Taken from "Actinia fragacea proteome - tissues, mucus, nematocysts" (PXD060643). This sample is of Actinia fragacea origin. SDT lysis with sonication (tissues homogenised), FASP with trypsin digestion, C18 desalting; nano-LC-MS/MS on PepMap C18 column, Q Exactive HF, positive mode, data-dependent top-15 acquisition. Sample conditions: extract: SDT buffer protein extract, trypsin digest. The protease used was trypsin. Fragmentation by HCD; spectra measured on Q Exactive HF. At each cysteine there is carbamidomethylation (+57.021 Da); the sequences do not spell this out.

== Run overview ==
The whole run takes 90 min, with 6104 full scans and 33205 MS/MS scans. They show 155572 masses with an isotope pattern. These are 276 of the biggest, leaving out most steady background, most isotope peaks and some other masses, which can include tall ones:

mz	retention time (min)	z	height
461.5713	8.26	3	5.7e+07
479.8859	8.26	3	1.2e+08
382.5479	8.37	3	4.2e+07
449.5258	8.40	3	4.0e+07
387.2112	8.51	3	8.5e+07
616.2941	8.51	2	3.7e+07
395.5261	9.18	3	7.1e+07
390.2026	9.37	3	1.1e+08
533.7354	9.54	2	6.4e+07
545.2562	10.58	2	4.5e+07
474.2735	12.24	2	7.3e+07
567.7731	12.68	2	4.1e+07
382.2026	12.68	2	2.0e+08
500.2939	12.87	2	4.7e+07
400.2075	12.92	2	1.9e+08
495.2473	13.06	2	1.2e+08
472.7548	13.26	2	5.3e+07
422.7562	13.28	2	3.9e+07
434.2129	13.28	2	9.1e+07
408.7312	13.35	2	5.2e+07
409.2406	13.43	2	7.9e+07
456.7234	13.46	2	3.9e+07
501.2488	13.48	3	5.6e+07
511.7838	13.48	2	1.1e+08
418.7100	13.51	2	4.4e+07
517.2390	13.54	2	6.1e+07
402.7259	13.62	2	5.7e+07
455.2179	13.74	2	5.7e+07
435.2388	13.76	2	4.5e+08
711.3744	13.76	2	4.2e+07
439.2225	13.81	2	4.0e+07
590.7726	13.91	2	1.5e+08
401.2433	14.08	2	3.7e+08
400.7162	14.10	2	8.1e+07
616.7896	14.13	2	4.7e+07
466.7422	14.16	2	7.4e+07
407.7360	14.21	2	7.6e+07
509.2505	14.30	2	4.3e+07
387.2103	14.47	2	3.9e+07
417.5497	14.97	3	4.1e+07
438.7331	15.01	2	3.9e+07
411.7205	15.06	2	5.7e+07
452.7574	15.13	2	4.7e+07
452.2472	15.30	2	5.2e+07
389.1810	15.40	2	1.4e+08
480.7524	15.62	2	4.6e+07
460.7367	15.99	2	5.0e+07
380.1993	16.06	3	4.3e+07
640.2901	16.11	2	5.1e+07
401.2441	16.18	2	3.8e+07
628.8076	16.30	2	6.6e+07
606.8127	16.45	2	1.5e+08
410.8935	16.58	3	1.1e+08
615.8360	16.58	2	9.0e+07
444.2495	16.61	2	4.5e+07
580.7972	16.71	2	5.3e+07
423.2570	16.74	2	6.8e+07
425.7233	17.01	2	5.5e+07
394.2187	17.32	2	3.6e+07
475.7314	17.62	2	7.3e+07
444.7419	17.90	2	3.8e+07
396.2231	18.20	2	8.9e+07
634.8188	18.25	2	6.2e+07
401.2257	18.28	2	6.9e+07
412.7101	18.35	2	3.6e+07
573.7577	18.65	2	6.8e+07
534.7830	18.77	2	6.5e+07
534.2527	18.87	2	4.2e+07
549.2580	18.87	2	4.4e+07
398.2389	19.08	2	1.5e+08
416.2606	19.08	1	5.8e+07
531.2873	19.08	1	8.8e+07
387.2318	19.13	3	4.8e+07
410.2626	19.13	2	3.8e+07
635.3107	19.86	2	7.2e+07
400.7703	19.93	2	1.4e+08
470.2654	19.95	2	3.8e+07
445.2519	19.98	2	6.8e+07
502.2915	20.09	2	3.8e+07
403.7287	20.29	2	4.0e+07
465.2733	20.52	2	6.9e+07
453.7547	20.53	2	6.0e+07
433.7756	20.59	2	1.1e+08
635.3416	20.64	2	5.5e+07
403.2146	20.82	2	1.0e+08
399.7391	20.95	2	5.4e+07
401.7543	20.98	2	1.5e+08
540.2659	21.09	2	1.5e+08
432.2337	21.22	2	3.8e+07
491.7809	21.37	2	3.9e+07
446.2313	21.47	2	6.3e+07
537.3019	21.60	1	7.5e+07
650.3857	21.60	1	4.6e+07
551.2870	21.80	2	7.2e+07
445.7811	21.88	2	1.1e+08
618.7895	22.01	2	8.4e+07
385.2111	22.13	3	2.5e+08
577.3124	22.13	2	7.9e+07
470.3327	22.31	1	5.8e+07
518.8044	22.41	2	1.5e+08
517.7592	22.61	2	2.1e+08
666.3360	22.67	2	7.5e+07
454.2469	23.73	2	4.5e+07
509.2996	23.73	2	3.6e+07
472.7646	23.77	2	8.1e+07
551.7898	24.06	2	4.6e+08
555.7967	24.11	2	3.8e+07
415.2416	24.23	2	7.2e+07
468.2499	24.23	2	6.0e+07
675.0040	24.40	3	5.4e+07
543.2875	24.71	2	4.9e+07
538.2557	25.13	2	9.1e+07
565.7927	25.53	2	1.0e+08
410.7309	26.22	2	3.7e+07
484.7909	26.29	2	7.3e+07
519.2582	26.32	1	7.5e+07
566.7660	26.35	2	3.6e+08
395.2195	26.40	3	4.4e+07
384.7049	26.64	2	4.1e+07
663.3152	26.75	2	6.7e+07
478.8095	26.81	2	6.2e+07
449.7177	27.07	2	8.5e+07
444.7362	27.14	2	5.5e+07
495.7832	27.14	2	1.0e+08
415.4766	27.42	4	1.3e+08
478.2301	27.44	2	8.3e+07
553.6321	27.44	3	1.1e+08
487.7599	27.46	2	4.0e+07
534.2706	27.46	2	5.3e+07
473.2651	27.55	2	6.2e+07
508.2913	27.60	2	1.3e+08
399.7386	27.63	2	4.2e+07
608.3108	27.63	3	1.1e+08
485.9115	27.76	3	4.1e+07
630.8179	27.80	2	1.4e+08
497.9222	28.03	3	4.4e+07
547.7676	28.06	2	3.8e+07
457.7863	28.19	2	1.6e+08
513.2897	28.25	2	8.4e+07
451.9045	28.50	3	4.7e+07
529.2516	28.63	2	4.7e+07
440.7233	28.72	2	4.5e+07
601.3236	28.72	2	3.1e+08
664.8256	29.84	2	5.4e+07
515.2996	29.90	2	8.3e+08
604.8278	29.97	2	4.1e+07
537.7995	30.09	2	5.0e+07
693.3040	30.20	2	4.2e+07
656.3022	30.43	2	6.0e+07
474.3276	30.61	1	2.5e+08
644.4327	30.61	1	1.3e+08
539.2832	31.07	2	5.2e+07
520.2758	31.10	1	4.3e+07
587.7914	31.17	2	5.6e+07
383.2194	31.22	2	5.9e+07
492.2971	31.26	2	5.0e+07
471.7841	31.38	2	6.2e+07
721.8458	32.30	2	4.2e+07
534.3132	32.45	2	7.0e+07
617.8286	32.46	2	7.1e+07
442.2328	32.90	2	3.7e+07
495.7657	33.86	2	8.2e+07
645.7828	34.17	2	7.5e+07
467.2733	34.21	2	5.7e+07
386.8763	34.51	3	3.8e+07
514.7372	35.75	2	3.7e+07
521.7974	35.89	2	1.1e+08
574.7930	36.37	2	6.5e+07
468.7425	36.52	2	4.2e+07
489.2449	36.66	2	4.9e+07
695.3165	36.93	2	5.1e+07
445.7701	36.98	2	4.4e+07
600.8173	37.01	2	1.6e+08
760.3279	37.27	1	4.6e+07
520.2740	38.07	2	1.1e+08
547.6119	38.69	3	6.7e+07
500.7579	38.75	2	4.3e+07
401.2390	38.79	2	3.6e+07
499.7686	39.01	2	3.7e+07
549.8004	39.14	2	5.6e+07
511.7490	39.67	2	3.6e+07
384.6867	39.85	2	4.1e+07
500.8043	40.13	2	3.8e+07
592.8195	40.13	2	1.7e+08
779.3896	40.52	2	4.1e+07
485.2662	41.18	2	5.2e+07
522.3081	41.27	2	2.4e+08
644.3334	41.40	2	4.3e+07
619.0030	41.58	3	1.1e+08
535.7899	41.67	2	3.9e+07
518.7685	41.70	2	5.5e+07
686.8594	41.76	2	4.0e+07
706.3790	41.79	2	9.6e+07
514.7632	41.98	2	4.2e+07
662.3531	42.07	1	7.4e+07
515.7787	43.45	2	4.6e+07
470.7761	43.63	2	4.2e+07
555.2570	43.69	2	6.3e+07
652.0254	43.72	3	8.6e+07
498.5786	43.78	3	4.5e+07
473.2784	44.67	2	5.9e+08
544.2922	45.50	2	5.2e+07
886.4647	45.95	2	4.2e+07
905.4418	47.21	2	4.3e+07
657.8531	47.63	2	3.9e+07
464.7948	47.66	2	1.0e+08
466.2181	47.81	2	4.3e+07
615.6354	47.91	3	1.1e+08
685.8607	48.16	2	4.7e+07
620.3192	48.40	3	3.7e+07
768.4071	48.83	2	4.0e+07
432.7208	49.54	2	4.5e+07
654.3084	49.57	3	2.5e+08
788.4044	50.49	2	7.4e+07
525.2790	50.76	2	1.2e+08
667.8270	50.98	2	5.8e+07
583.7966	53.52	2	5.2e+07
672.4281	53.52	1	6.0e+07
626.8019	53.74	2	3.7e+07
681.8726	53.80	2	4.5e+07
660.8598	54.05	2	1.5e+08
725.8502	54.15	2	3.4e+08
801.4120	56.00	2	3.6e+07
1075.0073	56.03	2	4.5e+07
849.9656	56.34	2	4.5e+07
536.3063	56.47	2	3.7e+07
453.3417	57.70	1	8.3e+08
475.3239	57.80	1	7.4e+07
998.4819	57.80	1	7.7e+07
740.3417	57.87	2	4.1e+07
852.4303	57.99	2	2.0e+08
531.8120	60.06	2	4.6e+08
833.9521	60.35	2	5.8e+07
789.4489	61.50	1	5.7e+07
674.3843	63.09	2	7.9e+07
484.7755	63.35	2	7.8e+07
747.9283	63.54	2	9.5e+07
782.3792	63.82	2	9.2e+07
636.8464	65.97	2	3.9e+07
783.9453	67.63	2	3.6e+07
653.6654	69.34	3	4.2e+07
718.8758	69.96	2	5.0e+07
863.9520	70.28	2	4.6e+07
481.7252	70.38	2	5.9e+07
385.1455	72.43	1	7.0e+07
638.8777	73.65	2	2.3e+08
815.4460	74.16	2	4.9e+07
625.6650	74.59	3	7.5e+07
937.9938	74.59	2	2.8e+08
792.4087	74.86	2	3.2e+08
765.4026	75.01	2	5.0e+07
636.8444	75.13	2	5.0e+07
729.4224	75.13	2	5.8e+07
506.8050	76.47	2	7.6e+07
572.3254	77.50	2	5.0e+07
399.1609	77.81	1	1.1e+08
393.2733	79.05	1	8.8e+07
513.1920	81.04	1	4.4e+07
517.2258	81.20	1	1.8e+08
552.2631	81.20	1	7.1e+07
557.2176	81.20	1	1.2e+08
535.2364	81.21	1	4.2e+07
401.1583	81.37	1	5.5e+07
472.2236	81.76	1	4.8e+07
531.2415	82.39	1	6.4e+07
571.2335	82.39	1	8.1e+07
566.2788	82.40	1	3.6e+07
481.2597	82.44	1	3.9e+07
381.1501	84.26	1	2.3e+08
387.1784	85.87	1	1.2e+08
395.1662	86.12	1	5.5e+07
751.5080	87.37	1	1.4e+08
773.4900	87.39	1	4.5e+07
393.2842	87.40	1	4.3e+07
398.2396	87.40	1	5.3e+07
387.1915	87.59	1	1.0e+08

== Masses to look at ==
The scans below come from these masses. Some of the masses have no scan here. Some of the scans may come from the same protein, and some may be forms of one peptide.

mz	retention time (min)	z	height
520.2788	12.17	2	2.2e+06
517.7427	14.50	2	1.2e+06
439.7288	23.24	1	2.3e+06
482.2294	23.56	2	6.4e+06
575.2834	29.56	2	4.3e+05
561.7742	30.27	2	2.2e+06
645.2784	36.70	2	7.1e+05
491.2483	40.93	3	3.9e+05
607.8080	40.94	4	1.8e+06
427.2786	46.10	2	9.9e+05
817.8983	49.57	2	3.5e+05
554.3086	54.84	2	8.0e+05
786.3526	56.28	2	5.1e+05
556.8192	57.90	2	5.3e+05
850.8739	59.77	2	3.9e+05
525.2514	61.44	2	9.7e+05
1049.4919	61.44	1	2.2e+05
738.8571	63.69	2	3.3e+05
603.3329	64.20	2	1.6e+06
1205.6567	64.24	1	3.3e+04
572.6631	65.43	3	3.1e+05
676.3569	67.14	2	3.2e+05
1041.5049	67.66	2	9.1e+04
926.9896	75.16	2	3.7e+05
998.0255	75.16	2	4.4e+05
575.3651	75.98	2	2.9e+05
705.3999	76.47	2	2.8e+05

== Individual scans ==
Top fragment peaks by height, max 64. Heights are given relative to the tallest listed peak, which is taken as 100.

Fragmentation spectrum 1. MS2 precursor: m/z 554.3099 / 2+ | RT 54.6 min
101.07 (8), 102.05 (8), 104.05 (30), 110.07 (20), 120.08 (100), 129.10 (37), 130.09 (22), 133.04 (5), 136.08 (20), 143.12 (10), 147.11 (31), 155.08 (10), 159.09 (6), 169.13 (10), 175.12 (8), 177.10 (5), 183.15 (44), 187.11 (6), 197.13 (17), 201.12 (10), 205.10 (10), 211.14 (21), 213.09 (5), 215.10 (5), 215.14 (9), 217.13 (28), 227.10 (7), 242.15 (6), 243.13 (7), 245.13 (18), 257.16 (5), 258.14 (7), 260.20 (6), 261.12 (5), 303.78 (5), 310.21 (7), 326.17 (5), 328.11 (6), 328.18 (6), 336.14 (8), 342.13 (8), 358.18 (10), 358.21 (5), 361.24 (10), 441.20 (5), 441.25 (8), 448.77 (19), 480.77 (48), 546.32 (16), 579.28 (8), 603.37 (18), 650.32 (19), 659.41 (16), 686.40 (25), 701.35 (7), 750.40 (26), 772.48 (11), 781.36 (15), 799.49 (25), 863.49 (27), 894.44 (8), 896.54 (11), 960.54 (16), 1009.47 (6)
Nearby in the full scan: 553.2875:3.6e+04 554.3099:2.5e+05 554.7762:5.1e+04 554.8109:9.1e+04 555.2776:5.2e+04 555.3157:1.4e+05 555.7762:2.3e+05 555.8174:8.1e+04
What each peak is:
mz,ion
147.11,y1 +K
260.20,y2 +L
361.24,y3 +T
603.37,y5 +LE
750.40,y6 +M(+15.99)
863.49,y7 +L
960.54,y8 +P
480.77,y8++
245.13,b2 +FP
358.21,b3 +L
129.10,y1-H2O
130.09,y1-NH3
686.40,y6-CH4SO
799.49,y7-CH4SO
896.54,y8-CH4SO
448.77,y8-CH4SO++
441.25,b4-CH4SO
217.13,a2
183.15,int PL-CO
197.13,int TL-H2O
211.14,int PL
215.14,int TL
243.13,int LE
261.12,int LM(+15.99)
358.18,int PLM(+15.99)
701.35,int PLM(+15.99)LET
102.05,immonium E
104.05,immonium M
120.08,immonium F
Assignment: FPLM(+15.99)LETLK, high
Protein: Retinal dehydrogenase 1-like (LOC116289168, A0A6P8HH62, Actinia tenebrosa)

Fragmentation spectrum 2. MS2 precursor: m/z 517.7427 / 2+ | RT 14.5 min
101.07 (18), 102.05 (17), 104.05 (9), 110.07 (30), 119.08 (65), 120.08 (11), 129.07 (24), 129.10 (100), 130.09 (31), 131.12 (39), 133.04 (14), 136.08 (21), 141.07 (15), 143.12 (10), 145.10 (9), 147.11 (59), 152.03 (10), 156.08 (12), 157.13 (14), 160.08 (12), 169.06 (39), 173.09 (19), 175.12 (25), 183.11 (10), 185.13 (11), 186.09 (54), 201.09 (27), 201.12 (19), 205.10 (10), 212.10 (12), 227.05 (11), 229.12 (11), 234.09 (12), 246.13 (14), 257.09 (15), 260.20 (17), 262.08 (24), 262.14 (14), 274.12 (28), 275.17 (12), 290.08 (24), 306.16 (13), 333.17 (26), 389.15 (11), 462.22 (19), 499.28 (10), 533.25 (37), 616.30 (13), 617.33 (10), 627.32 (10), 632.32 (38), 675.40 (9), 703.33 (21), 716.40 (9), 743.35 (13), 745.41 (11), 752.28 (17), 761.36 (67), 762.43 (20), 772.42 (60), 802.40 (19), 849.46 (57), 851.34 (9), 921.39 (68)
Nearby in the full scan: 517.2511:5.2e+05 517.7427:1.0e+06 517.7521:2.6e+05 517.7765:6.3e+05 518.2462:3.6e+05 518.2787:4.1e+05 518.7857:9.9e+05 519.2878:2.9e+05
What each peak is:
mz,ion
147.11,y1 +K
262.14,y2 +D
333.17,y3 +A
462.22,y4 +E
533.25,y5 +A
632.32,y6 +V
761.36,y7 +E
921.39,y8 +C
274.12,b2 +IC
129.10,y1-H2O
130.09,y1-NH3
743.35,y7-H2O
246.13,a2
389.15,int CEV
102.05,immonium E
133.04,immonium C(cam)
Assignment: ICEVAEADK, high
Protein: Retinal dehydrogenase 1-like (LOC116289168, A0A6P8HH62, Actinia tenebrosa)

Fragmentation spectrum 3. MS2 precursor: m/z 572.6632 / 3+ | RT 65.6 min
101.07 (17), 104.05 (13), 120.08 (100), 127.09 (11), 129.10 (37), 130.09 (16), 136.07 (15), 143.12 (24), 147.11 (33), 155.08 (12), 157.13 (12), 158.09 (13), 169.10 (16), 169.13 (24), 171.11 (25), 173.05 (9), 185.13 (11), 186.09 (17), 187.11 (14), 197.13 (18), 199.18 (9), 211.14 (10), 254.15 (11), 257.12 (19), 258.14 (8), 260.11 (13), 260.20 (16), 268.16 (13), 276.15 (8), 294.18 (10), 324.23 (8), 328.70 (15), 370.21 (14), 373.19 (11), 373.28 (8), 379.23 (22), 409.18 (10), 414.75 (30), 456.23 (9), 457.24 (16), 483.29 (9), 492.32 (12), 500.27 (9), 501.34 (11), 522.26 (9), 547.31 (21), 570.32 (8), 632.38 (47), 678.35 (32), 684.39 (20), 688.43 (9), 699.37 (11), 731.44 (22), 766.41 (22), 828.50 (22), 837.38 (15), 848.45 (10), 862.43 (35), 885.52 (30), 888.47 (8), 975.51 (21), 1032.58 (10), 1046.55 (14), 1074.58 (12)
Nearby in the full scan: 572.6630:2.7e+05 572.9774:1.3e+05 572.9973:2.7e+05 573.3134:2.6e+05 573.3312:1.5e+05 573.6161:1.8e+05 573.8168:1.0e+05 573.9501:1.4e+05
What each peak is:
mz,ion
147.11,y1 +K
260.20,y2 +L
373.28,y3 +I
632.38,y5 +MQ
731.44,y6 +V
828.50,y7 +P
414.75,y7++
885.52,y8 +G
1032.58,y9 +F
185.13,b2 +IA
684.39,b6
888.47,b8 +FG
129.10,y1-H2O
130.09,y1-NH3
157.13,a2
254.15,int GPV
373.19,int MQI
456.23,int PVMQ
500.27,int KEEI
101.07,immonium Q
104.05,immonium M
120.08,immonium F
Assignment: IAKEEIFGPVMQILK, high
Protein: Retinal dehydrogenase 1-like (LOC116289168, A0A6P8HH62, Actinia tenebrosa)
Likely also present: VAIYEYLFK/2 at m/z 573.31, with b2 171.11, y2 294.18, y4 570.32, y5 699.37, y6 862.43, y7 975.51, y8 1046.55

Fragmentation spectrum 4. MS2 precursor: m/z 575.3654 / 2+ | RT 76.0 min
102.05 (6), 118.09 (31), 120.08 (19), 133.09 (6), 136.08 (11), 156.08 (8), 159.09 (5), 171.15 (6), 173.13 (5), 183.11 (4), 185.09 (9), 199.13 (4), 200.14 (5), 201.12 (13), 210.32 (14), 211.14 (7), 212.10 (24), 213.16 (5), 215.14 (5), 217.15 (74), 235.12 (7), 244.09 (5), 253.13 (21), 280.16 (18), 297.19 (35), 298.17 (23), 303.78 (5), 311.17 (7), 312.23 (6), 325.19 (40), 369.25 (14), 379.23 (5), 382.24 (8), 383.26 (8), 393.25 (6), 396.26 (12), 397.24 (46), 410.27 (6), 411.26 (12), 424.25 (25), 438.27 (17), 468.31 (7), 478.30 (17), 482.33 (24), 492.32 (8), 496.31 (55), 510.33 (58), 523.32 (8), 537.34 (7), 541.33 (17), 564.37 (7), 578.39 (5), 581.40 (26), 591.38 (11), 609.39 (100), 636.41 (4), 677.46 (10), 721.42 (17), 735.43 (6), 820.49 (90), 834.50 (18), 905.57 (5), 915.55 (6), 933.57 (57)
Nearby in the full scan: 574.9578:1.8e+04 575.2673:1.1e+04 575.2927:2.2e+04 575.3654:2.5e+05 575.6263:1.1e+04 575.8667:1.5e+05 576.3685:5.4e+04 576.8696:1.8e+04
What each peak is:
mz,ion
118.09,y1 +V
217.15,y2 +V
541.33,y6
211.14,b2 +LP
298.17,b3 +S
411.26,b4 +L
510.33,b5 +V
609.39,b6 +V
820.49,b9 +PGG
933.57,b10 +I
312.23,y3-H2O
369.25,y4-H2O
280.16,b3-H2O
393.25,b4-H2O
492.32,b5-H2O
591.38,b6-H2O
915.55,b10-H2O
383.26,a4
482.33,a5
581.40,a6
905.57,a10
173.13,int SL-CO
183.11,int SL-H2O
185.09,int PS
201.12,int SL
212.10,int PGG
213.16,int LV
311.17,int VPGG
325.19,int PGGI
397.24,int PSLV
424.25,int PGGIV
496.31,int PSLVV
Assignment: LPSLVVPGGIVV, high
Protein: Uncharacterized protein LOC116292216 (LOC116292216, A0A6P8HG05, Actinia tenebrosa)

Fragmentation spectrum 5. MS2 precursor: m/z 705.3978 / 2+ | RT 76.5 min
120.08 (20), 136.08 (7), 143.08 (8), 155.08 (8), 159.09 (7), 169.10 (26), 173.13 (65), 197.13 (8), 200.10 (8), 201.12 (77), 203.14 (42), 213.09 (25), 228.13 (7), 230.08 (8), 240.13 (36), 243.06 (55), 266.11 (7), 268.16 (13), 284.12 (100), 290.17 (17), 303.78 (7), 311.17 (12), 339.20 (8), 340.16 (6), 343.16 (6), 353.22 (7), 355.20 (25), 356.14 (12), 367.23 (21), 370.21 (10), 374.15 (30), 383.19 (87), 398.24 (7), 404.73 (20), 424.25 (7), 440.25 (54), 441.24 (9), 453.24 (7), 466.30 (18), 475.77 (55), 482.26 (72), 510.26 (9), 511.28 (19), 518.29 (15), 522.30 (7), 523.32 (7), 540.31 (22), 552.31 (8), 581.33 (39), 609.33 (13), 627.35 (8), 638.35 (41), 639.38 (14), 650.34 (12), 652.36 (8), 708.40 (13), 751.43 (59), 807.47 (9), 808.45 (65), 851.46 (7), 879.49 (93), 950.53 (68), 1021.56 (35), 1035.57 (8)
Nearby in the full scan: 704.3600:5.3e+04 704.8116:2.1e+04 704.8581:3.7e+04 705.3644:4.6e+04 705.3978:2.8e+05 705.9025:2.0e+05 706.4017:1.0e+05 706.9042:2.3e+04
What each peak is:
mz,ion
203.14,y2 +LA
290.17,y3 +S
213.09,b2 +DP
284.12,b3 +A
383.19,b4 +V
482.26,b5 +V
581.33,b6 +V
638.35,b7 +G
751.43,b8 +L
808.45,b9 +G
879.49,b10 +A
950.53,b11 +A
1021.56,b12 +A
266.11,b3-H2O
355.20,a4
143.08,int AA
169.10,int PA
173.13,int SL-CO
200.10,int GAA
201.12,int SL
228.13,int GLG
268.16,int PAV
367.23,int PAVV
466.30,int PAVVV
523.32,int PAVVVG
Assignment: DPAVVVGLGAAAVSLA, high
Protein: Long-chain-fatty-acid--CoA ligase (LOC116286490, A0A6P8H8X4, Actinia tenebrosa)

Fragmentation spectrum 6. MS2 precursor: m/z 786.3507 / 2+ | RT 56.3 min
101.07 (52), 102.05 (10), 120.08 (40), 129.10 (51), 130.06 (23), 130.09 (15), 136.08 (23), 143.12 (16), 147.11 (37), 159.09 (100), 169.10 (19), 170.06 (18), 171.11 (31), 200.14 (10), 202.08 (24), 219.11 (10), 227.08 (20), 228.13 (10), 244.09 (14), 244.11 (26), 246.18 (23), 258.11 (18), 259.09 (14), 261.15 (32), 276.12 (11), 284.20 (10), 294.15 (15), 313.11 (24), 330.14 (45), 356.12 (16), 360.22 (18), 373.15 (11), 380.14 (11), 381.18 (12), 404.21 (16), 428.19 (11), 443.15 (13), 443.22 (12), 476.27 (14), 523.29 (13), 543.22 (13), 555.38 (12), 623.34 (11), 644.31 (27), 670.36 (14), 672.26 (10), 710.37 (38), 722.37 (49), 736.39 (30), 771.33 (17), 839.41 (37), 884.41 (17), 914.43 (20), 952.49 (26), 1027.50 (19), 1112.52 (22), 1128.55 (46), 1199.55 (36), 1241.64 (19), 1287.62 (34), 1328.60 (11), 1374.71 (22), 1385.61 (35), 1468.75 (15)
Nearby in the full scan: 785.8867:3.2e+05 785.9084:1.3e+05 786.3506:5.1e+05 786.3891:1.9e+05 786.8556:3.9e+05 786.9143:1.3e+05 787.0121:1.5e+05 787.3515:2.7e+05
What each peak is:
mz,ion
147.11,y1 +K
246.18,y2 +V
476.27,y4 +TE
623.34,y5 +F
710.37,y6 +S
839.41,y7 +E
952.49,y8 +L
1112.52,y9 +C
1199.55,y10 +S
1328.60,y11 +E
1385.61,y12 +G
244.11,b2 +WG
373.15,b3 +E
129.10,y1-H2O
130.09,y1-NH3
102.05,immonium E
120.08,immonium F
159.09,immonium W
Assignment: WGESCLESFTEVK, high
Protein: Retinal dehydrogenase 1-like (LOC116289168, A0A6P8HH62, Actinia tenebrosa)

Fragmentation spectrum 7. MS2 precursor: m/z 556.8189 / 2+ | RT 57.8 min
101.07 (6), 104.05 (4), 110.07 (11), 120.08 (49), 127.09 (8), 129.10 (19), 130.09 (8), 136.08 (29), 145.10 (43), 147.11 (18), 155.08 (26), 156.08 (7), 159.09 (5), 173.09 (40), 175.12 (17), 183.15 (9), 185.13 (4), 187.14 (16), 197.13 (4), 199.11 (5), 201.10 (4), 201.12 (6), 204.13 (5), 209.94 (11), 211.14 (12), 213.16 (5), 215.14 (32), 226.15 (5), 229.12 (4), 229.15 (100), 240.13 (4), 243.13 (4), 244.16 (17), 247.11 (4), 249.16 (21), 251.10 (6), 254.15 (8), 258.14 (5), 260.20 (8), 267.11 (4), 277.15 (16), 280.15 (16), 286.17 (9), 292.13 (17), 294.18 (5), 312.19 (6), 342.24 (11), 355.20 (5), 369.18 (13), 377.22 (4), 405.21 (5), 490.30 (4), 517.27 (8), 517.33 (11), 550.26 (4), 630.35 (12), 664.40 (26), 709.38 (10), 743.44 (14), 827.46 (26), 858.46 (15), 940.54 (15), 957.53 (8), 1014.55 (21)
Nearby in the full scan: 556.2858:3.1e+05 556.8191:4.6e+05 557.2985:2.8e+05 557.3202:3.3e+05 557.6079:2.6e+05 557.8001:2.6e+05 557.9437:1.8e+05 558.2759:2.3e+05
What each peak is:
mz,ion
147.11,y1 +K
260.20,y2 +I
517.33,y5 +GSL
664.40,y6 +F
827.46,y7 +Y
940.54,y8 +L
173.09,b2 +TA
286.17,b3 +L
129.10,y1-H2O
130.09,y1-NH3
155.08,b2-H2O
145.10,a2
240.13,int GSL-H2O
258.14,int GSL
292.13,int FGS
405.21,int FGSL
120.08,immonium F
136.08,immonium Y
Assignment: TALYFGSLIK, high
Protein: Retinal dehydrogenase 1-like (LOC116289168, A0A6P8HH62, Actinia tenebrosa)

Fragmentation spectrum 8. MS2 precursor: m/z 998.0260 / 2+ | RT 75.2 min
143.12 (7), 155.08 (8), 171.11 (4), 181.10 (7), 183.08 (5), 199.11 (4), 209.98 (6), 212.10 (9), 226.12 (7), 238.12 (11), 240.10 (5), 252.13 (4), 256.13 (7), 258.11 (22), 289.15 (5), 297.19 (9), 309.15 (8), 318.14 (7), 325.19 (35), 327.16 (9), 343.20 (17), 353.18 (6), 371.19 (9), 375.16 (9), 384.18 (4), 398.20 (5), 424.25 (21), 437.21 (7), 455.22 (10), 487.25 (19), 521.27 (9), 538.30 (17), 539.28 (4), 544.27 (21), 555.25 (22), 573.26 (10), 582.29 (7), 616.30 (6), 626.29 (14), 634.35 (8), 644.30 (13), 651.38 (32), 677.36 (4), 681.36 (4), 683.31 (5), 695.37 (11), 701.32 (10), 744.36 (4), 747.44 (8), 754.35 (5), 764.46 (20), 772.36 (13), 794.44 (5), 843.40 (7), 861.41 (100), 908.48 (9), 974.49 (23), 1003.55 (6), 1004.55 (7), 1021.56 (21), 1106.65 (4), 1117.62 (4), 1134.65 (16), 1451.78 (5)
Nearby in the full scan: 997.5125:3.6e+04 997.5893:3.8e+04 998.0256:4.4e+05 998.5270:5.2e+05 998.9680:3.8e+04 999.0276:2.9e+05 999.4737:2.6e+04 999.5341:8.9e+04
What each peak is:
mz,ion
289.15,y4
487.25,y6 +PT
544.27,y7 +G
861.41,y10 +PGY
974.49,y11 +L
258.11,b3 +EAG
371.19,b4 +I
539.28,b6 +PA
695.37,b8 +GV
794.44,b9 +V
908.48,b10 +N
1021.56,b11 +I
1134.65,b12 +L
1451.78,b15 +PGY
843.40,y10-H2O
183.08,b2-H2O
240.10,b3-H2O
353.18,b4-H2O
521.27,b6-H2O
677.36,b8-H2O
1003.55,b11-H2O
1117.62,b12-NH3
343.20,a4
1106.65,a12
143.12,int GI-CO
155.08,int PG
171.11,int GI
181.10,int PT-H2O
199.11,int PT
226.12,int PAG
238.12,int GPT-H2O
256.13,int GPT
318.14,int PGY
325.19,int PAGV
327.16,int GPTA
375.16,int PGYG
398.20,int PTAGA
424.25,int PAGVV
538.30,int PAGVVN
573.26,int PGYGPT
1004.55,b11-H2O isotope
Assignment: EAGIPAGVVNILPGYGPTAGAA, high
Protein: Retinal dehydrogenase 1-like (LOC116289168, A0A6P8HH62, Actinia tenebrosa)

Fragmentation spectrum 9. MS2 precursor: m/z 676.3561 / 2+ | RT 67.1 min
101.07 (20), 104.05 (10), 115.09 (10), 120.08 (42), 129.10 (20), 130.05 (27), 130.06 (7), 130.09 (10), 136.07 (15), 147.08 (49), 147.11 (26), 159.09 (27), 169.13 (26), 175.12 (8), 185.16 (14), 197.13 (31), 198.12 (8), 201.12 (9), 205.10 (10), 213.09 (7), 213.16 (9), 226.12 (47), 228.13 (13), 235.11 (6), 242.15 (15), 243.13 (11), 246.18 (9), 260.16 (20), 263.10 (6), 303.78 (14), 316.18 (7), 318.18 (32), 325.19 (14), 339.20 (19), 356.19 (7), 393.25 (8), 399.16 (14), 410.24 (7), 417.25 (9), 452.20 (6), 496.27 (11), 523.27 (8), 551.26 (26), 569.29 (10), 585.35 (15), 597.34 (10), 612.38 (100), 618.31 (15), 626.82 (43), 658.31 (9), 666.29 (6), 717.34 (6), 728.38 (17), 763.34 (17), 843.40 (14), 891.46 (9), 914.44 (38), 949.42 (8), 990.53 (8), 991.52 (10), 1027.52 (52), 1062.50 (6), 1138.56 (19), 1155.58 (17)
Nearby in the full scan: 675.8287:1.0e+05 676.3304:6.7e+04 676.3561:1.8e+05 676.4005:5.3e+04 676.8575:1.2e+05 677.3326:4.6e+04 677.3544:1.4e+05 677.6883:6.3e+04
What each peak is:
mz,ion
147.11,y1 +K
246.18,y2 +V
393.25,y3 +F
597.34,y5 +GF
728.38,y6 +M
843.40,y7 +D
914.44,y8 +A
1027.52,y9 +L
1155.58,y10 +Q
626.82,y11++ +P
197.13,b2 +VP
325.19,b3 +Q
129.10,y1-H2O
130.09,y1-NH3
1138.56,y10-NH3
569.29,y10-H2O++
618.31,y11-NH3++
169.13,a2
339.20,int PQL
410.24,int PQLA
101.07,immonium Q
104.05,immonium M
120.08,immonium F
Assignment: VPQLADMGFFVK, high
Protein: Uncharacterized protein LOC116299739 (LOC116299739, A0A6P8IAS4, Actinia tenebrosa)

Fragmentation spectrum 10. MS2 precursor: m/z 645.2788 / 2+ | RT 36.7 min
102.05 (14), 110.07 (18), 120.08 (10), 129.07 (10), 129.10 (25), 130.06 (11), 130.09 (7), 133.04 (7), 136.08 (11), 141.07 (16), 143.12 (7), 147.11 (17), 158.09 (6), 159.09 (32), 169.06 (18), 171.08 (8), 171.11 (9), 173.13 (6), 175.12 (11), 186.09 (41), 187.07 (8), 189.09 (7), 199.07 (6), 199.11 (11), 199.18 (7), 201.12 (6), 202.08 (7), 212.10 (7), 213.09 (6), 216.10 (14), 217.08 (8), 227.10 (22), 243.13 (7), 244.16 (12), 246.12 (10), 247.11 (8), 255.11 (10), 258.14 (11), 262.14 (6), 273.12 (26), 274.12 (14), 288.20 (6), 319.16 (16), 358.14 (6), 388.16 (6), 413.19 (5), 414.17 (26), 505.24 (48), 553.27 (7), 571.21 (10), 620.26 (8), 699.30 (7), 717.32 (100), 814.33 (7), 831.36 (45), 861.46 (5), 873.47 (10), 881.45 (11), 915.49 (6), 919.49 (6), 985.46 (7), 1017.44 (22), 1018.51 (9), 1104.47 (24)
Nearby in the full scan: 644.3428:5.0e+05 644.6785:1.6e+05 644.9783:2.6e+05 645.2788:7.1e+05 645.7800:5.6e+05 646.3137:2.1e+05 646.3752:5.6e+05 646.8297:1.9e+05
What each peak is:
mz,ion
147.11,y1 +K
262.14,y2 +D
319.16,y3 +G
505.24,y4 +W
620.26,y5 +D
717.32,y6 +P
831.36,y7 +N
1017.44,y8 +W
1104.47,y9 +S
186.09,b2 +AN
273.12,b3 +S
129.10,y1-H2O
130.09,y1-NH3
699.30,y6-H2O
814.33,y7-NH3
169.06,b2-NH3
255.11,b3-H2O
158.09,a2
202.08,int NS
212.10,int NP
213.09,int PD
246.12,int SW-CO
274.12,int SW
388.16,int NSW
571.21,int PDWGD
159.09,immonium W
Assignment: ANSWNPDWGDK, high
Protein: Cathepsin B-like (LOC116293307, A0A6P8HVF3, Actinia tenebrosa)

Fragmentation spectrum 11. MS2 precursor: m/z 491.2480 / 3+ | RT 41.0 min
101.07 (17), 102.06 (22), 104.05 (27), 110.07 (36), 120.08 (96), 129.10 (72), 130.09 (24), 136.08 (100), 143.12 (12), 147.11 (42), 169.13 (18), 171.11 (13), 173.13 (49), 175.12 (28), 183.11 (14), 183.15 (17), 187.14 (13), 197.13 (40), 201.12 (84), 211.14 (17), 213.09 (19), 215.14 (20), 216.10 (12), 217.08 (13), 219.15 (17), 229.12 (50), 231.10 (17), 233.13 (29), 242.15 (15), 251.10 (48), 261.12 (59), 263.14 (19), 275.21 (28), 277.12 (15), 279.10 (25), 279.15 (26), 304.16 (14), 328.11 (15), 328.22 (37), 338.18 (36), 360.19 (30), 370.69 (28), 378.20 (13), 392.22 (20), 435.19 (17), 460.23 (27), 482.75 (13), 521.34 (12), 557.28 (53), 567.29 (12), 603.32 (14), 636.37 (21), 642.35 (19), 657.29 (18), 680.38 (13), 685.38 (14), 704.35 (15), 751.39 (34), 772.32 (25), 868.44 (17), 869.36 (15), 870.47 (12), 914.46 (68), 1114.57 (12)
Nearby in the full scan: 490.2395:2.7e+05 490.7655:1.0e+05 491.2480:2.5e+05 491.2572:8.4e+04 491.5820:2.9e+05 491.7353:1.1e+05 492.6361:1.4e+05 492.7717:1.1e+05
What each peak is:
mz,ion
147.11,y1 +K
275.21,y2 +K
521.34,y4 +FV
636.37,y5 +D
751.39,y6 +D
914.46,y7 +Y
1114.57,y9 +SI
229.12,b2 +VE
129.10,y1-H2O
130.09,y1-NH3
201.12,a2
102.06,immonium E
120.08,immonium F
136.08,immonium Y
Assignment: VEESIYDDFVKK, high
Protein: Retinal dehydrogenase 1-like (LOC116289168, A0A6P8HH62, Actinia tenebrosa)

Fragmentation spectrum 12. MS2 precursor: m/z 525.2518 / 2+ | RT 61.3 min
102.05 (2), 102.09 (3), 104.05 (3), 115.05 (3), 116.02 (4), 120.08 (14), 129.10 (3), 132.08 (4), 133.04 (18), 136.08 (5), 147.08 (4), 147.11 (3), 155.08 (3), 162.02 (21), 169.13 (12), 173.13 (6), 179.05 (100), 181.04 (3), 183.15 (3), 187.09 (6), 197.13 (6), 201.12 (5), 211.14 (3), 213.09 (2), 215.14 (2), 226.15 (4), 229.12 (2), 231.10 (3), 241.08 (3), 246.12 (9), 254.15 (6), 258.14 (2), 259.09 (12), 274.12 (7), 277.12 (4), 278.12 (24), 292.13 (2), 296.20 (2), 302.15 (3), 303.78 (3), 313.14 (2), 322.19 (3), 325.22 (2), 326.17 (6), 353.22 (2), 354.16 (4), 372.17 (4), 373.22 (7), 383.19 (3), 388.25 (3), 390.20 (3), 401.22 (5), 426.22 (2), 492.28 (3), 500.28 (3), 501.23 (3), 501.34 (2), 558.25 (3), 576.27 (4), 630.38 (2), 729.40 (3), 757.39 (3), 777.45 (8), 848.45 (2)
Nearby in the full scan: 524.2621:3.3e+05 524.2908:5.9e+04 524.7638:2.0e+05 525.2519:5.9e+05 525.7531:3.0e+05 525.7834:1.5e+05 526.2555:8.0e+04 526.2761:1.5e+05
What each peak is:
mz,ion
147.08,y1 +Q
278.12,y2 +M
259.09,b2 +EE
372.17,b3 +I
576.27,b5 +FG
241.08,b2-H2O
354.16,b3-H2O
501.23,b4-H2O
558.25,b5-H2O
102.05,a1
231.10,a2
254.15,int GPV
302.15,int FGP
390.20,int EIF
401.22,int FGPV
104.05,immonium M
120.08,immonium F
Assignment: EEIFGPVMQ, high
Protein: Retinal dehydrogenase 1-like (LOC116289168, A0A6P8HH62, Actinia tenebrosa)

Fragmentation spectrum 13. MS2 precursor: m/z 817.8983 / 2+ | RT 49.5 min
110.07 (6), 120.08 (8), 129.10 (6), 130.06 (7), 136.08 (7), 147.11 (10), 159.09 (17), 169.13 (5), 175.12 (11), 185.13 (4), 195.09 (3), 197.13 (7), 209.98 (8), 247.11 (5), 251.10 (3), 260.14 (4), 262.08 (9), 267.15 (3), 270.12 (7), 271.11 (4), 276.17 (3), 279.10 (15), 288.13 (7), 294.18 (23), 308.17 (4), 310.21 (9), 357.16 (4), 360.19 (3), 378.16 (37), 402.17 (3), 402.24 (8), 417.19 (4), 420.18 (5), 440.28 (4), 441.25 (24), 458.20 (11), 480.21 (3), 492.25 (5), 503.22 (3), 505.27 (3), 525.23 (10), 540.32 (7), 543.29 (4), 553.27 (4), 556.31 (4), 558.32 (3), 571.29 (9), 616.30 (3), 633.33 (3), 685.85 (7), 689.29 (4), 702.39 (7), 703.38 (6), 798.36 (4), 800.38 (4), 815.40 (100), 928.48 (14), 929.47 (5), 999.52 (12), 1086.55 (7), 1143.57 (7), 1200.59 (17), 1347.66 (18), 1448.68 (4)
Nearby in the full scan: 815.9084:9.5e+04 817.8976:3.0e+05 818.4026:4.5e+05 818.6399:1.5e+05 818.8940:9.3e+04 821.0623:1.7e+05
What each peak is:
mz,ion
175.12,y1 +R
402.24,y3 +QV
815.40,y7
928.48,y8 +I
999.52,y9 +A
1086.55,y10 +S
1143.57,y11 +G
1200.59,y12 +G
1347.66,y13 +F
288.13,b2 +WT
798.36,y7-NH3
270.12,b2-H2O
417.19,b3-H2O
260.14,a2
185.13,int AI
120.08,immonium F
159.09,immonium W
Assignment: WTFGGSAIPSNDQVR, high
Protein: Protein ERGIC-53-like (LOC116302416, A0A6P8ILB3, Actinia tenebrosa)

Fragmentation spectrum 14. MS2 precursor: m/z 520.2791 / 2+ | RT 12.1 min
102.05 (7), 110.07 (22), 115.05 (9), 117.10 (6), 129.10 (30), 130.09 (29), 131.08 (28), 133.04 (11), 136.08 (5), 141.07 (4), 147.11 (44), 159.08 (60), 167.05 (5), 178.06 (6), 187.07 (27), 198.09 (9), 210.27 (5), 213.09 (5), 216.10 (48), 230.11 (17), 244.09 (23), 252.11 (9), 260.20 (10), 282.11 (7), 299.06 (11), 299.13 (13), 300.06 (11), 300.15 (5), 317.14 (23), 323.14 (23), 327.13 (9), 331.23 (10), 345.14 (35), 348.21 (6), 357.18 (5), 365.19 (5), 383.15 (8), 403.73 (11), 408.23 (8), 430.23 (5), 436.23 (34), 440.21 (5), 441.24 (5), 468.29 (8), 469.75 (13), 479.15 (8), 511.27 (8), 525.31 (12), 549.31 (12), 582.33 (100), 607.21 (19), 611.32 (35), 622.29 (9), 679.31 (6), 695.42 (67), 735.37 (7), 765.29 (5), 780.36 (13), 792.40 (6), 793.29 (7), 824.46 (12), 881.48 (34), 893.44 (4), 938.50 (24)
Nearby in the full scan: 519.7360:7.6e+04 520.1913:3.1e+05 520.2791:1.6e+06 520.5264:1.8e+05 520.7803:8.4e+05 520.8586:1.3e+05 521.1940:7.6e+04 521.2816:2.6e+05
What each peak is: no ion series assigned
Assignment: no reliable match

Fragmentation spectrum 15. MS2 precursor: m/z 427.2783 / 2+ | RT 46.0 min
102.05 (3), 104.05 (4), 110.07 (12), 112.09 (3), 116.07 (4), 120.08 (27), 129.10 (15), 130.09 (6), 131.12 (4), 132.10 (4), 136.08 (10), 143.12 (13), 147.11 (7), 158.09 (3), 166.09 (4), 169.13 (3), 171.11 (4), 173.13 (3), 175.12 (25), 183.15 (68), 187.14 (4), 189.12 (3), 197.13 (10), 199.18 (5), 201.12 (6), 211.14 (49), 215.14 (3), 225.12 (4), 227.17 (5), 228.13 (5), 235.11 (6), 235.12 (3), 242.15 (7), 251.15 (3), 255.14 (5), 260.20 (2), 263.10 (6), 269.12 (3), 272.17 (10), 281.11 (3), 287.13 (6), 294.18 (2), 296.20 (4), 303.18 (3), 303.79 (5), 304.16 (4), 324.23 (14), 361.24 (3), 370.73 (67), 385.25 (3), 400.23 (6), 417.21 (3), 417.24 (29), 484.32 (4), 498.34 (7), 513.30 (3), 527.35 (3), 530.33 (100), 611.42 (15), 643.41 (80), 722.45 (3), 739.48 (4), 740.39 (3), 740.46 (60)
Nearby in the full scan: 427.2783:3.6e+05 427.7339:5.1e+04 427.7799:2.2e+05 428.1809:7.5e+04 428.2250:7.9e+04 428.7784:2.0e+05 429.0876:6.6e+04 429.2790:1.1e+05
What each peak is:
mz,ion
175.12,y1 +R
304.16,y2 +E
417.24,y3 +L
530.33,y4 +L
643.41,y5 +L
740.46,y6 +P
370.73,y6++
211.14,b2 +IP
324.23,b3 +L
158.09,y1-NH3
287.13,y2-NH3
513.30,y4-NH3
722.45,y6-H2O
183.15,a2
199.18,int LL-CO
227.17,int LL
102.05,immonium E
112.09,immonium R-NH3
Assignment: IPLLLER, high
Protein: Long-chain-fatty-acid--CoA ligase (LOC116286490, A0A6P8H8X4, Actinia tenebrosa)

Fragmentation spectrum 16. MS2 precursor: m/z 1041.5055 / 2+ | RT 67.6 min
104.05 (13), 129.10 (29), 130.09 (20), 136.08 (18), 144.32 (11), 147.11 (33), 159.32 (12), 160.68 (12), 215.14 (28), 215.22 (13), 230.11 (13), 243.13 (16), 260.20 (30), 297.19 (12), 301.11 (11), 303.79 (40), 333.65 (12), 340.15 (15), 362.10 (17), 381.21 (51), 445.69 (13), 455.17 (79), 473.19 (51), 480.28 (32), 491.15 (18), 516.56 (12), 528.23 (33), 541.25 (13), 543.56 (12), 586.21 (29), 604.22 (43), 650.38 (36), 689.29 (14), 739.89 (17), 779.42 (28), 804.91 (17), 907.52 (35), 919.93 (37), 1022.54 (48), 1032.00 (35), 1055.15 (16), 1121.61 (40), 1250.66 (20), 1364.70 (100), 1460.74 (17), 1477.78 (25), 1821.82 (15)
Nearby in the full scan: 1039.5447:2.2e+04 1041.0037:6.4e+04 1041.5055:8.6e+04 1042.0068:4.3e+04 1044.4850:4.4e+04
What each peak is: no ion series assigned
Assignment: unidentified

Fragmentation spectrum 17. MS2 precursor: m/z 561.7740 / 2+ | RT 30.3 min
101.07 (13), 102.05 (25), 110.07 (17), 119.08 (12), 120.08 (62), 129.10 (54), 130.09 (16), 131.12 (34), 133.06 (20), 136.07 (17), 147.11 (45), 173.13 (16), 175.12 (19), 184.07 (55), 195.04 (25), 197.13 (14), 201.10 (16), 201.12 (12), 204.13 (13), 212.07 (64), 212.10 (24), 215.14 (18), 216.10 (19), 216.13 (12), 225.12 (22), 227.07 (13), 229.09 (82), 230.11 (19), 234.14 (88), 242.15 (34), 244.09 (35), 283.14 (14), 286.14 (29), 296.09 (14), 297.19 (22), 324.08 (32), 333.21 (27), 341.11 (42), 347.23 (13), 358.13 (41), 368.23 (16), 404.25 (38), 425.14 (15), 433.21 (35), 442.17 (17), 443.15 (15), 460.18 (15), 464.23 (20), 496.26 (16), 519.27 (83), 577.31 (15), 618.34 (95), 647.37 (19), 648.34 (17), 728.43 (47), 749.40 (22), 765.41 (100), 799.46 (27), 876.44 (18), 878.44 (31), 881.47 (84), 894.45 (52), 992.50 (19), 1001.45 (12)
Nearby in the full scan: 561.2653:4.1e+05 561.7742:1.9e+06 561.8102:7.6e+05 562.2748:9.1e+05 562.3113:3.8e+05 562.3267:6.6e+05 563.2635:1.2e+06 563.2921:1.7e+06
What each peak is:
mz,ion
147.11,y1 +K
234.14,y2 +S
333.21,y3 +V
404.25,y4 +A
519.27,y5 +D
618.34,y6 +V
765.41,y7 +F
894.45,y8 +E
229.09,b2 +NN
358.13,b3 +E
129.10,y1-H2O
130.09,y1-NH3
216.13,y2-H2O
876.44,y8-H2O
212.07,b2-NH3
341.11,b3-NH3
201.10,a2
216.10,int NE-CO
244.09,int NE
286.14,int VDA
433.21,int FVDA
102.05,immonium E
120.08,immonium F
Assignment: NNEFVDAVSK, high
Protein: Retinal dehydrogenase 1-like (LOC116289168, A0A6P8HH62, Actinia tenebrosa)

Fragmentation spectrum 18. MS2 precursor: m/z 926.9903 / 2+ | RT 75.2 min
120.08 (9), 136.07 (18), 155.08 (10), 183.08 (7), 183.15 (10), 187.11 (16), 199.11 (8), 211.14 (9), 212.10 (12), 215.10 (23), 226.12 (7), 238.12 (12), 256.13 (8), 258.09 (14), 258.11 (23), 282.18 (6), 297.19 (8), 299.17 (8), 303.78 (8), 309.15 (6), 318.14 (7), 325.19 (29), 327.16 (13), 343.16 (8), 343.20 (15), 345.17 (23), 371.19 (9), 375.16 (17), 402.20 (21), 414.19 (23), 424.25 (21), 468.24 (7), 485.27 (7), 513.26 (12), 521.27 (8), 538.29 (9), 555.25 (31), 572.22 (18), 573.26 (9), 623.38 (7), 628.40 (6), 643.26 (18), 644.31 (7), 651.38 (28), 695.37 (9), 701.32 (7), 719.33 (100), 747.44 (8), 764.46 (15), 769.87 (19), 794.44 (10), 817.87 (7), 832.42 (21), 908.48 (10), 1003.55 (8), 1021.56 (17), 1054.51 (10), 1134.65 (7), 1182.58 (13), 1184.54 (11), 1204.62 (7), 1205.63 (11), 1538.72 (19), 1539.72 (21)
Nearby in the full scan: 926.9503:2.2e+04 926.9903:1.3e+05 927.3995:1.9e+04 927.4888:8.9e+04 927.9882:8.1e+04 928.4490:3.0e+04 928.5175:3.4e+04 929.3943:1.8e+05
Compared with scan 8, the neutral mass is about 142.07 Da lighter. The two peak together, so the shorter may have broken off the longer in the ion source. Shared peaks include scan 8's b3, b4, b8, b9, b10, b11 and b12. Moved by the same mass: scan 8's y6 to 345.17 (y4 here), y7 to 402.20 (y5 here), y10 to 719.33 (y8 here), y11 to 832.42 (y9 here).
What each peak is:
mz,ion
345.17,y4
402.20,y5 +G
719.33,y8 +PGY
832.42,y9 +L
258.11,b3 +EAG
371.19,b4 +I
468.24,b5 +P
695.37,b8 +AGV
794.44,b9 +V
908.48,b10 +N
1021.56,b11 +I
1134.65,b12 +L
327.16,y4-H2O
701.32,y8-H2O
183.08,b2-H2O
521.27,b6-H2O
1003.55,b11-H2O
343.20,a4
226.12,int PAG
238.12,int GPT-H2O
256.13,int GPT
282.18,int IPA
318.14,int PGY
325.19,int PAGV
375.16,int PGYG
424.25,int PAGVV
538.29,int PAGVVN
573.26,int PGYGPT
136.07,immonium Y
Assignment: EAGIPAGVVNILPGYGPTAG, high
Protein: Retinal dehydrogenase 1-like (LOC116289168, A0A6P8HH62, Actinia tenebrosa)

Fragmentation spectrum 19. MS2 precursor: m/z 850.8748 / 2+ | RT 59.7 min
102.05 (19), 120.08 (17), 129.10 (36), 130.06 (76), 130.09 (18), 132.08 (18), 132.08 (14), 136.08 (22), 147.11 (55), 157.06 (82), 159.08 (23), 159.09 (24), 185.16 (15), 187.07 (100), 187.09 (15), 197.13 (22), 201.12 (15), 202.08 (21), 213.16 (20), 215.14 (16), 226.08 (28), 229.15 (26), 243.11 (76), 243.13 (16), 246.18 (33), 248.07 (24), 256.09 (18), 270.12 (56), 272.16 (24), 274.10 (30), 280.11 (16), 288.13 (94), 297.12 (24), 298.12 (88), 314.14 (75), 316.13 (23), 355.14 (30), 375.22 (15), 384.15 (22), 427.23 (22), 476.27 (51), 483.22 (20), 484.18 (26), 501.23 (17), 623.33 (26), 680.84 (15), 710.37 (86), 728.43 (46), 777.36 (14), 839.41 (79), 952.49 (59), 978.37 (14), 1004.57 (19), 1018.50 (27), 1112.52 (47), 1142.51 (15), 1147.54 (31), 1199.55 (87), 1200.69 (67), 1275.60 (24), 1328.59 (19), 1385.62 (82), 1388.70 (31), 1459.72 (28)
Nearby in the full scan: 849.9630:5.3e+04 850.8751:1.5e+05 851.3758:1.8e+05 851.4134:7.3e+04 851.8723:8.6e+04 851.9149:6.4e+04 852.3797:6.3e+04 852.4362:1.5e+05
Compared with scan 6, the neutral mass is about 129.05 Da heavier. Shared peaks include scan 6's y5, y6, y7, y8, y9, y10, y11 and y12.
What each peak is:
mz,ion
147.11,y1 +K
246.18,y2 +V
375.22,y3 +E
476.27,y4 +T
623.33,y5 +F
710.37,y6 +S
839.41,y7 +E
952.49,y8 +L
1112.52,y9 +C
1199.55,y10 +S
1328.59,y11 +E
1385.62,y12 +G
316.13,b2 +EW
129.10,y1-H2O
130.09,y1-NH3
229.15,y2-NH3
298.12,b2-H2O
355.14,b3-H2O
484.18,b4-H2O
102.05,a1
288.13,a2
159.08,int GE-CO
187.07,int GE
215.14,int LE-CO
243.13,int LE
248.07,int SC
256.09,int GES-H2O
274.10,int GES
120.08,immonium F
159.09,immonium W
Assignment: EWGESCLESFTEVK, high
Protein: Retinal dehydrogenase 1-like (LOC116289168, A0A6P8HH62, Actinia tenebrosa)

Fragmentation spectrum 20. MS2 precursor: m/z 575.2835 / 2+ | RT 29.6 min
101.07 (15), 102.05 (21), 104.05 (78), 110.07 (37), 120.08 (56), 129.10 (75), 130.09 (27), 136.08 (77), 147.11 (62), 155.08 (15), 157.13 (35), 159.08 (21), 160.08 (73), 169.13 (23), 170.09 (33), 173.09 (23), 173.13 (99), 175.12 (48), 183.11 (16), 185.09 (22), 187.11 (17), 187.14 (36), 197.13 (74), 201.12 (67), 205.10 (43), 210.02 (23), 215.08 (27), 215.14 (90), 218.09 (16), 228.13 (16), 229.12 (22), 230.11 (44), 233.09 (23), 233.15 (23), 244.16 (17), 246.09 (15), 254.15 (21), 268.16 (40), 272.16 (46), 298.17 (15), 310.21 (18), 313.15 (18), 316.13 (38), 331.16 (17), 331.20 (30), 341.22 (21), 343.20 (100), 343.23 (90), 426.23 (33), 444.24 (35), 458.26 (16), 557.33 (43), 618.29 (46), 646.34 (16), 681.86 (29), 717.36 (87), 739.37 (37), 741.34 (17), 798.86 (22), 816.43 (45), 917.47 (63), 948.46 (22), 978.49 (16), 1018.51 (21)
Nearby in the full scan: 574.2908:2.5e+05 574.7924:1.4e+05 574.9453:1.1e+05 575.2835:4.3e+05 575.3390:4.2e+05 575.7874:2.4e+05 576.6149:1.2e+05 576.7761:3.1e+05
What each peak is:
mz,ion
147.11,y1 +K
343.23,y3 +PV
458.26,y4 +D
618.29,y5 +C
717.36,y6 +V
816.43,y7 +V
917.47,y8 +T
1018.51,y9 +T
233.09,b2 +MT
129.10,y1-H2O
130.09,y1-NH3
215.08,b2-H2O
316.13,b3-H2O
205.10,a2
104.05,immonium M
Assignment: MTTVVCDPVK, high
Protein: Long-chain-fatty-acid--CoA ligase (LOC116286490, A0A6P8H8X4, Actinia tenebrosa)

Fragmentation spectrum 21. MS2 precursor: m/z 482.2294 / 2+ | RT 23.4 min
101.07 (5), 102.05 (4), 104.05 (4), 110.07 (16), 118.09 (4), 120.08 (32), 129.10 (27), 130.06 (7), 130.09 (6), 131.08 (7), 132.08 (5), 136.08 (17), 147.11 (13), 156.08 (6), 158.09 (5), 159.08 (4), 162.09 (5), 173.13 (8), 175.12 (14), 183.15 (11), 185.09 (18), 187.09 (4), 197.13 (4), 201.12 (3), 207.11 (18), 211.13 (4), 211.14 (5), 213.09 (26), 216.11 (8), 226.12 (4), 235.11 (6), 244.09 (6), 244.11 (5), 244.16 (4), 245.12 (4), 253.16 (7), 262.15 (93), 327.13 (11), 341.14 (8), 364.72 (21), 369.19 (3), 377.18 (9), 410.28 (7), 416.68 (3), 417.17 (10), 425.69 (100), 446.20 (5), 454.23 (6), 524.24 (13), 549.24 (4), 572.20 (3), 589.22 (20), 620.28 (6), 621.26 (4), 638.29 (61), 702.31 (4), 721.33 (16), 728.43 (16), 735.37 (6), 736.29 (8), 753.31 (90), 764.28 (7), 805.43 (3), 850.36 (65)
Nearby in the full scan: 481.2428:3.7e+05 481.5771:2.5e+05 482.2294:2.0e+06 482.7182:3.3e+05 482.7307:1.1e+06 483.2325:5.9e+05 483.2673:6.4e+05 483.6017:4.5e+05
What each peak is:
mz,ion
175.12,y1 +R
262.15,y2 +S
377.18,y3 +D
524.24,y4 +F
638.29,y5 +N
753.31,y6 +D
850.36,y7 +P
425.69,y7++
211.14,b2 +IP
702.31,b6
158.09,y1-NH3
245.12,y2-NH3
620.28,y5-H2O
621.26,y5-NH3
736.29,y6-NH3
416.68,y7-H2O++
417.17,y7-NH3++
183.15,a2
185.09,int PD-CO
213.09,int PD
327.13,int PDN
589.22,int PDNFD
120.08,immonium F
Assignment: IPDNFDSR, high
Protein: Cathepsin B-like (LOC116293307, A0A6P8HVF3, Actinia tenebrosa)

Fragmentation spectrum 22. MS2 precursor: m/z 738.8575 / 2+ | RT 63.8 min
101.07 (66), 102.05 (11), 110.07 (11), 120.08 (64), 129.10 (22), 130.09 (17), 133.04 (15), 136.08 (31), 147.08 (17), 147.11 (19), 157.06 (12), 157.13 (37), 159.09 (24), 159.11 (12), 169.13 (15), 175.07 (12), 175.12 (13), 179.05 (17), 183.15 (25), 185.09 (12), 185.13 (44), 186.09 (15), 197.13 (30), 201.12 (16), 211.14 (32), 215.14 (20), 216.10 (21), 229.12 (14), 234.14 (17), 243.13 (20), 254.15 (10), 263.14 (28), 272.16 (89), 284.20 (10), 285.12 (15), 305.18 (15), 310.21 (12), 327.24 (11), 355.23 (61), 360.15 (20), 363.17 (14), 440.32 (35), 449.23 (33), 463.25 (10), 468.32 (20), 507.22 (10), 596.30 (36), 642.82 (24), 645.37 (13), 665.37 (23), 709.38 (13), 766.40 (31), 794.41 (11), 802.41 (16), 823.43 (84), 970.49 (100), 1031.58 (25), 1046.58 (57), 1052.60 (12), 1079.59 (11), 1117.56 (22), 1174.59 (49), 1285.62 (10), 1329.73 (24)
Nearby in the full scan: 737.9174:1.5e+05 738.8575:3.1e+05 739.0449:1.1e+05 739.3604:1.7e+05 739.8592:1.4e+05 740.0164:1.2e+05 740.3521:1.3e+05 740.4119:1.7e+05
What each peak is:
mz,ion
147.11,y1 +K
234.14,y2 +S
305.18,y3 +A
449.23,y5 +GS
596.30,y6 +F
709.38,y7 +L
766.40,y8 +G
823.43,y9 +G
970.49,y10 +F
1117.56,y11 +F
1174.59,y12 +G
175.07,b2 +SS
360.15,b4 +QG
507.22,b5 +F
129.10,y1-H2O
130.09,y1-NH3
1285.62,y13-NH3
642.82,y13-H2O++
157.06,b2-H2O
285.12,b3-H2O
147.08,a2
216.10,int GSA
363.17,int FGSA
101.07,immonium Q
120.08,immonium F
Assignment: SSQGFFGGLFGSASK, high
Protein: Alpha-soluble NSF attachment protein-like (LOC116298444, A0A6P8IBE6, Actinia tenebrosa)

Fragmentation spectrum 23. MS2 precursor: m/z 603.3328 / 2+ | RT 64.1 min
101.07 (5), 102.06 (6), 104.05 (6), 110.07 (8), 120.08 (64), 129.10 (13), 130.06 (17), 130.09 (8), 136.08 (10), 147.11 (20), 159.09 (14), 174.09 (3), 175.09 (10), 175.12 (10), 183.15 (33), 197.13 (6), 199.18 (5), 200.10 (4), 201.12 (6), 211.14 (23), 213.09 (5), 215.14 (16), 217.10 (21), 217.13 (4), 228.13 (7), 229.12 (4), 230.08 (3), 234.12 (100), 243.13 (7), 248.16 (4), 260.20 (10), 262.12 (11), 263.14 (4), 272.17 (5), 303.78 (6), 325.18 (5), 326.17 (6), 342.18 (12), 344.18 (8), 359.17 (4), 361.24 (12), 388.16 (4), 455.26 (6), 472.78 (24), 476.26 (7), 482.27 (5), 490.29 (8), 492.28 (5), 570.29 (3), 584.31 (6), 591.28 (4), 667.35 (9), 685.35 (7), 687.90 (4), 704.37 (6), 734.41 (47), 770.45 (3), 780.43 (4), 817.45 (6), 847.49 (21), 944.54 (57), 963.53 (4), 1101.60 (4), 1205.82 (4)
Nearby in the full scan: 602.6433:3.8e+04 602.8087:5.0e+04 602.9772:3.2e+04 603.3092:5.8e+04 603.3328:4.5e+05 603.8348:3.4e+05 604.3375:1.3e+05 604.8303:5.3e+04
Compared with scan 1, this peptide measures about 98.05 Da heavier. Shared peaks include scan 1's y1, y2 and y3.
What each peak is:
mz,ion
147.11,y1 +K
260.20,y2 +L
361.24,y3 +T
490.29,y4 +E
734.41,y6 +ML
847.49,y7 +L
944.54,y8 +P
472.78,y8++
262.12,b2 +NF
359.17,b3 +P
129.10,y1-H2O
130.09,y1-NH3
234.12,a2
183.15,int PL-CO
197.13,int TL-H2O
211.14,int PL
215.14,int TL
243.13,int LE
326.17,int LET-H2O
342.18,int PLM
344.18,int LET
455.26,int PLML
584.31,int PLMLE
685.35,int PLMLET
102.06,immonium E
104.05,immonium M
120.08,immonium F
Assignment: NFPLMLETLK, high
Protein: Retinal dehydrogenase 1-like (LOC116289168, A0A6P8HH62, Actinia tenebrosa)

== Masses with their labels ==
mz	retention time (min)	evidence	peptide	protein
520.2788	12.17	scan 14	unknown	-
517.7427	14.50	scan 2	ICEVAEADK	Retinal dehydrogenase 1-like (A0A6P8HH62)
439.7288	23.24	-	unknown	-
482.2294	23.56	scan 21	IPDNFDSR	Cathepsin B-like (A0A6P8HVF3)
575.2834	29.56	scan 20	MTTVVCDPVK	Long-chain-fatty-acid--CoA ligase (A0A6P8H8X4)
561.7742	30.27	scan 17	NNEFVDAVSK	Retinal dehydrogenase 1-like (A0A6P8HH62)
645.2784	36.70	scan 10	ANSWNPDWGDK	Cathepsin B-like (A0A6P8HVF3)
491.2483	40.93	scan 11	VEESIYDDFVKK	Retinal dehydrogenase 1-like (A0A6P8HH62)
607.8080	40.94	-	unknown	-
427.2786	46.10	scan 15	IPLLLER	Long-chain-fatty-acid--CoA ligase (A0A6P8H8X4)
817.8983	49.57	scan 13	WTFGGSAIPSNDQVR	Protein ERGIC-53-like (A0A6P8ILB3)
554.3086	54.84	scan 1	FPLM(+15.99)LETLK	Retinal dehydrogenase 1-like (A0A6P8HH62)
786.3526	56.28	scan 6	WGESCLESFTEVK	Retinal dehydrogenase 1-like (A0A6P8HH62)
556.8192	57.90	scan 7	TALYFGSLIK	Retinal dehydrogenase 1-like (A0A6P8HH62)
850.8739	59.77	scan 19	EWGESCLESFTEVK	Retinal dehydrogenase 1-like (A0A6P8HH62)
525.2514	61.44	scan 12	EEIFGPVMQ	Retinal dehydrogenase 1-like (A0A6P8HH62)
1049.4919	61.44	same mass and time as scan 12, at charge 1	EEIFGPVMQ	Retinal dehydrogenase 1-like (A0A6P8HH62)
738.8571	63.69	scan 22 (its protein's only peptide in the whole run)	SSQGFFGGLFGSASK	Alpha-soluble NSF attachment protein-like (A0A6P8IBE6) (rests on one peptide)
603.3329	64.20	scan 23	NFPLMLETLK	Retinal dehydrogenase 1-like (A0A6P8HH62)
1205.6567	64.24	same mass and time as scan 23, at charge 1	NFPLMLETLK	Retinal dehydrogenase 1-like (A0A6P8HH62)
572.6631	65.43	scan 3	IAKEEIFGPVMQILK	Retinal dehydrogenase 1-like (A0A6P8HH62)
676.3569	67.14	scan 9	VPQLADMGFFVK	Uncharacterized protein LOC116299739 (A0A6P8IAS4)
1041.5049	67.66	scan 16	unknown	-
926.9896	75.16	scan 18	EAGIPAGVVNILPGYGPTAG	Retinal dehydrogenase 1-like (A0A6P8HH62)
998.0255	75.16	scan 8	EAGIPAGVVNILPGYGPTAGAA	Retinal dehydrogenase 1-like (A0A6P8HH62)
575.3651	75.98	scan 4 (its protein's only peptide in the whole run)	LPSLVVPGGIVV	Uncharacterized protein LOC116292216 (A0A6P8HG05) (rests on one peptide)
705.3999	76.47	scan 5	DPAVVVGLGAAAVSLA	Long-chain-fatty-acid--CoA ligase (A0A6P8H8X4)

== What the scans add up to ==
- Scans 1, 2, 3, 6, 7, 8, 11, 12, 17, 18, 19 and 23: 12 peptides of Retinal dehydrogenase 1-like (LOC116289168, A0A6P8HH62, Actinia tenebrosa). These scans cover residues 14-23, 37-45, 157-166, 188-219, 298-309, 383-397 and 464-477 of its 488 residues.
- Scans 5, 15 and 20: 3 peptides of Long-chain-fatty-acid--CoA ligase (LOC116286490, A0A6P8H8X4, Actinia tenebrosa). These scans cover residues 15-30 and 184-200 of its 687 residues.
- Scans 10 and 21: 2 peptides of Cathepsin B-like (LOC116293307, A0A6P8HVF3, Actinia tenebrosa). These scans cover residues 81-88 and 297-307 of its 333 residues.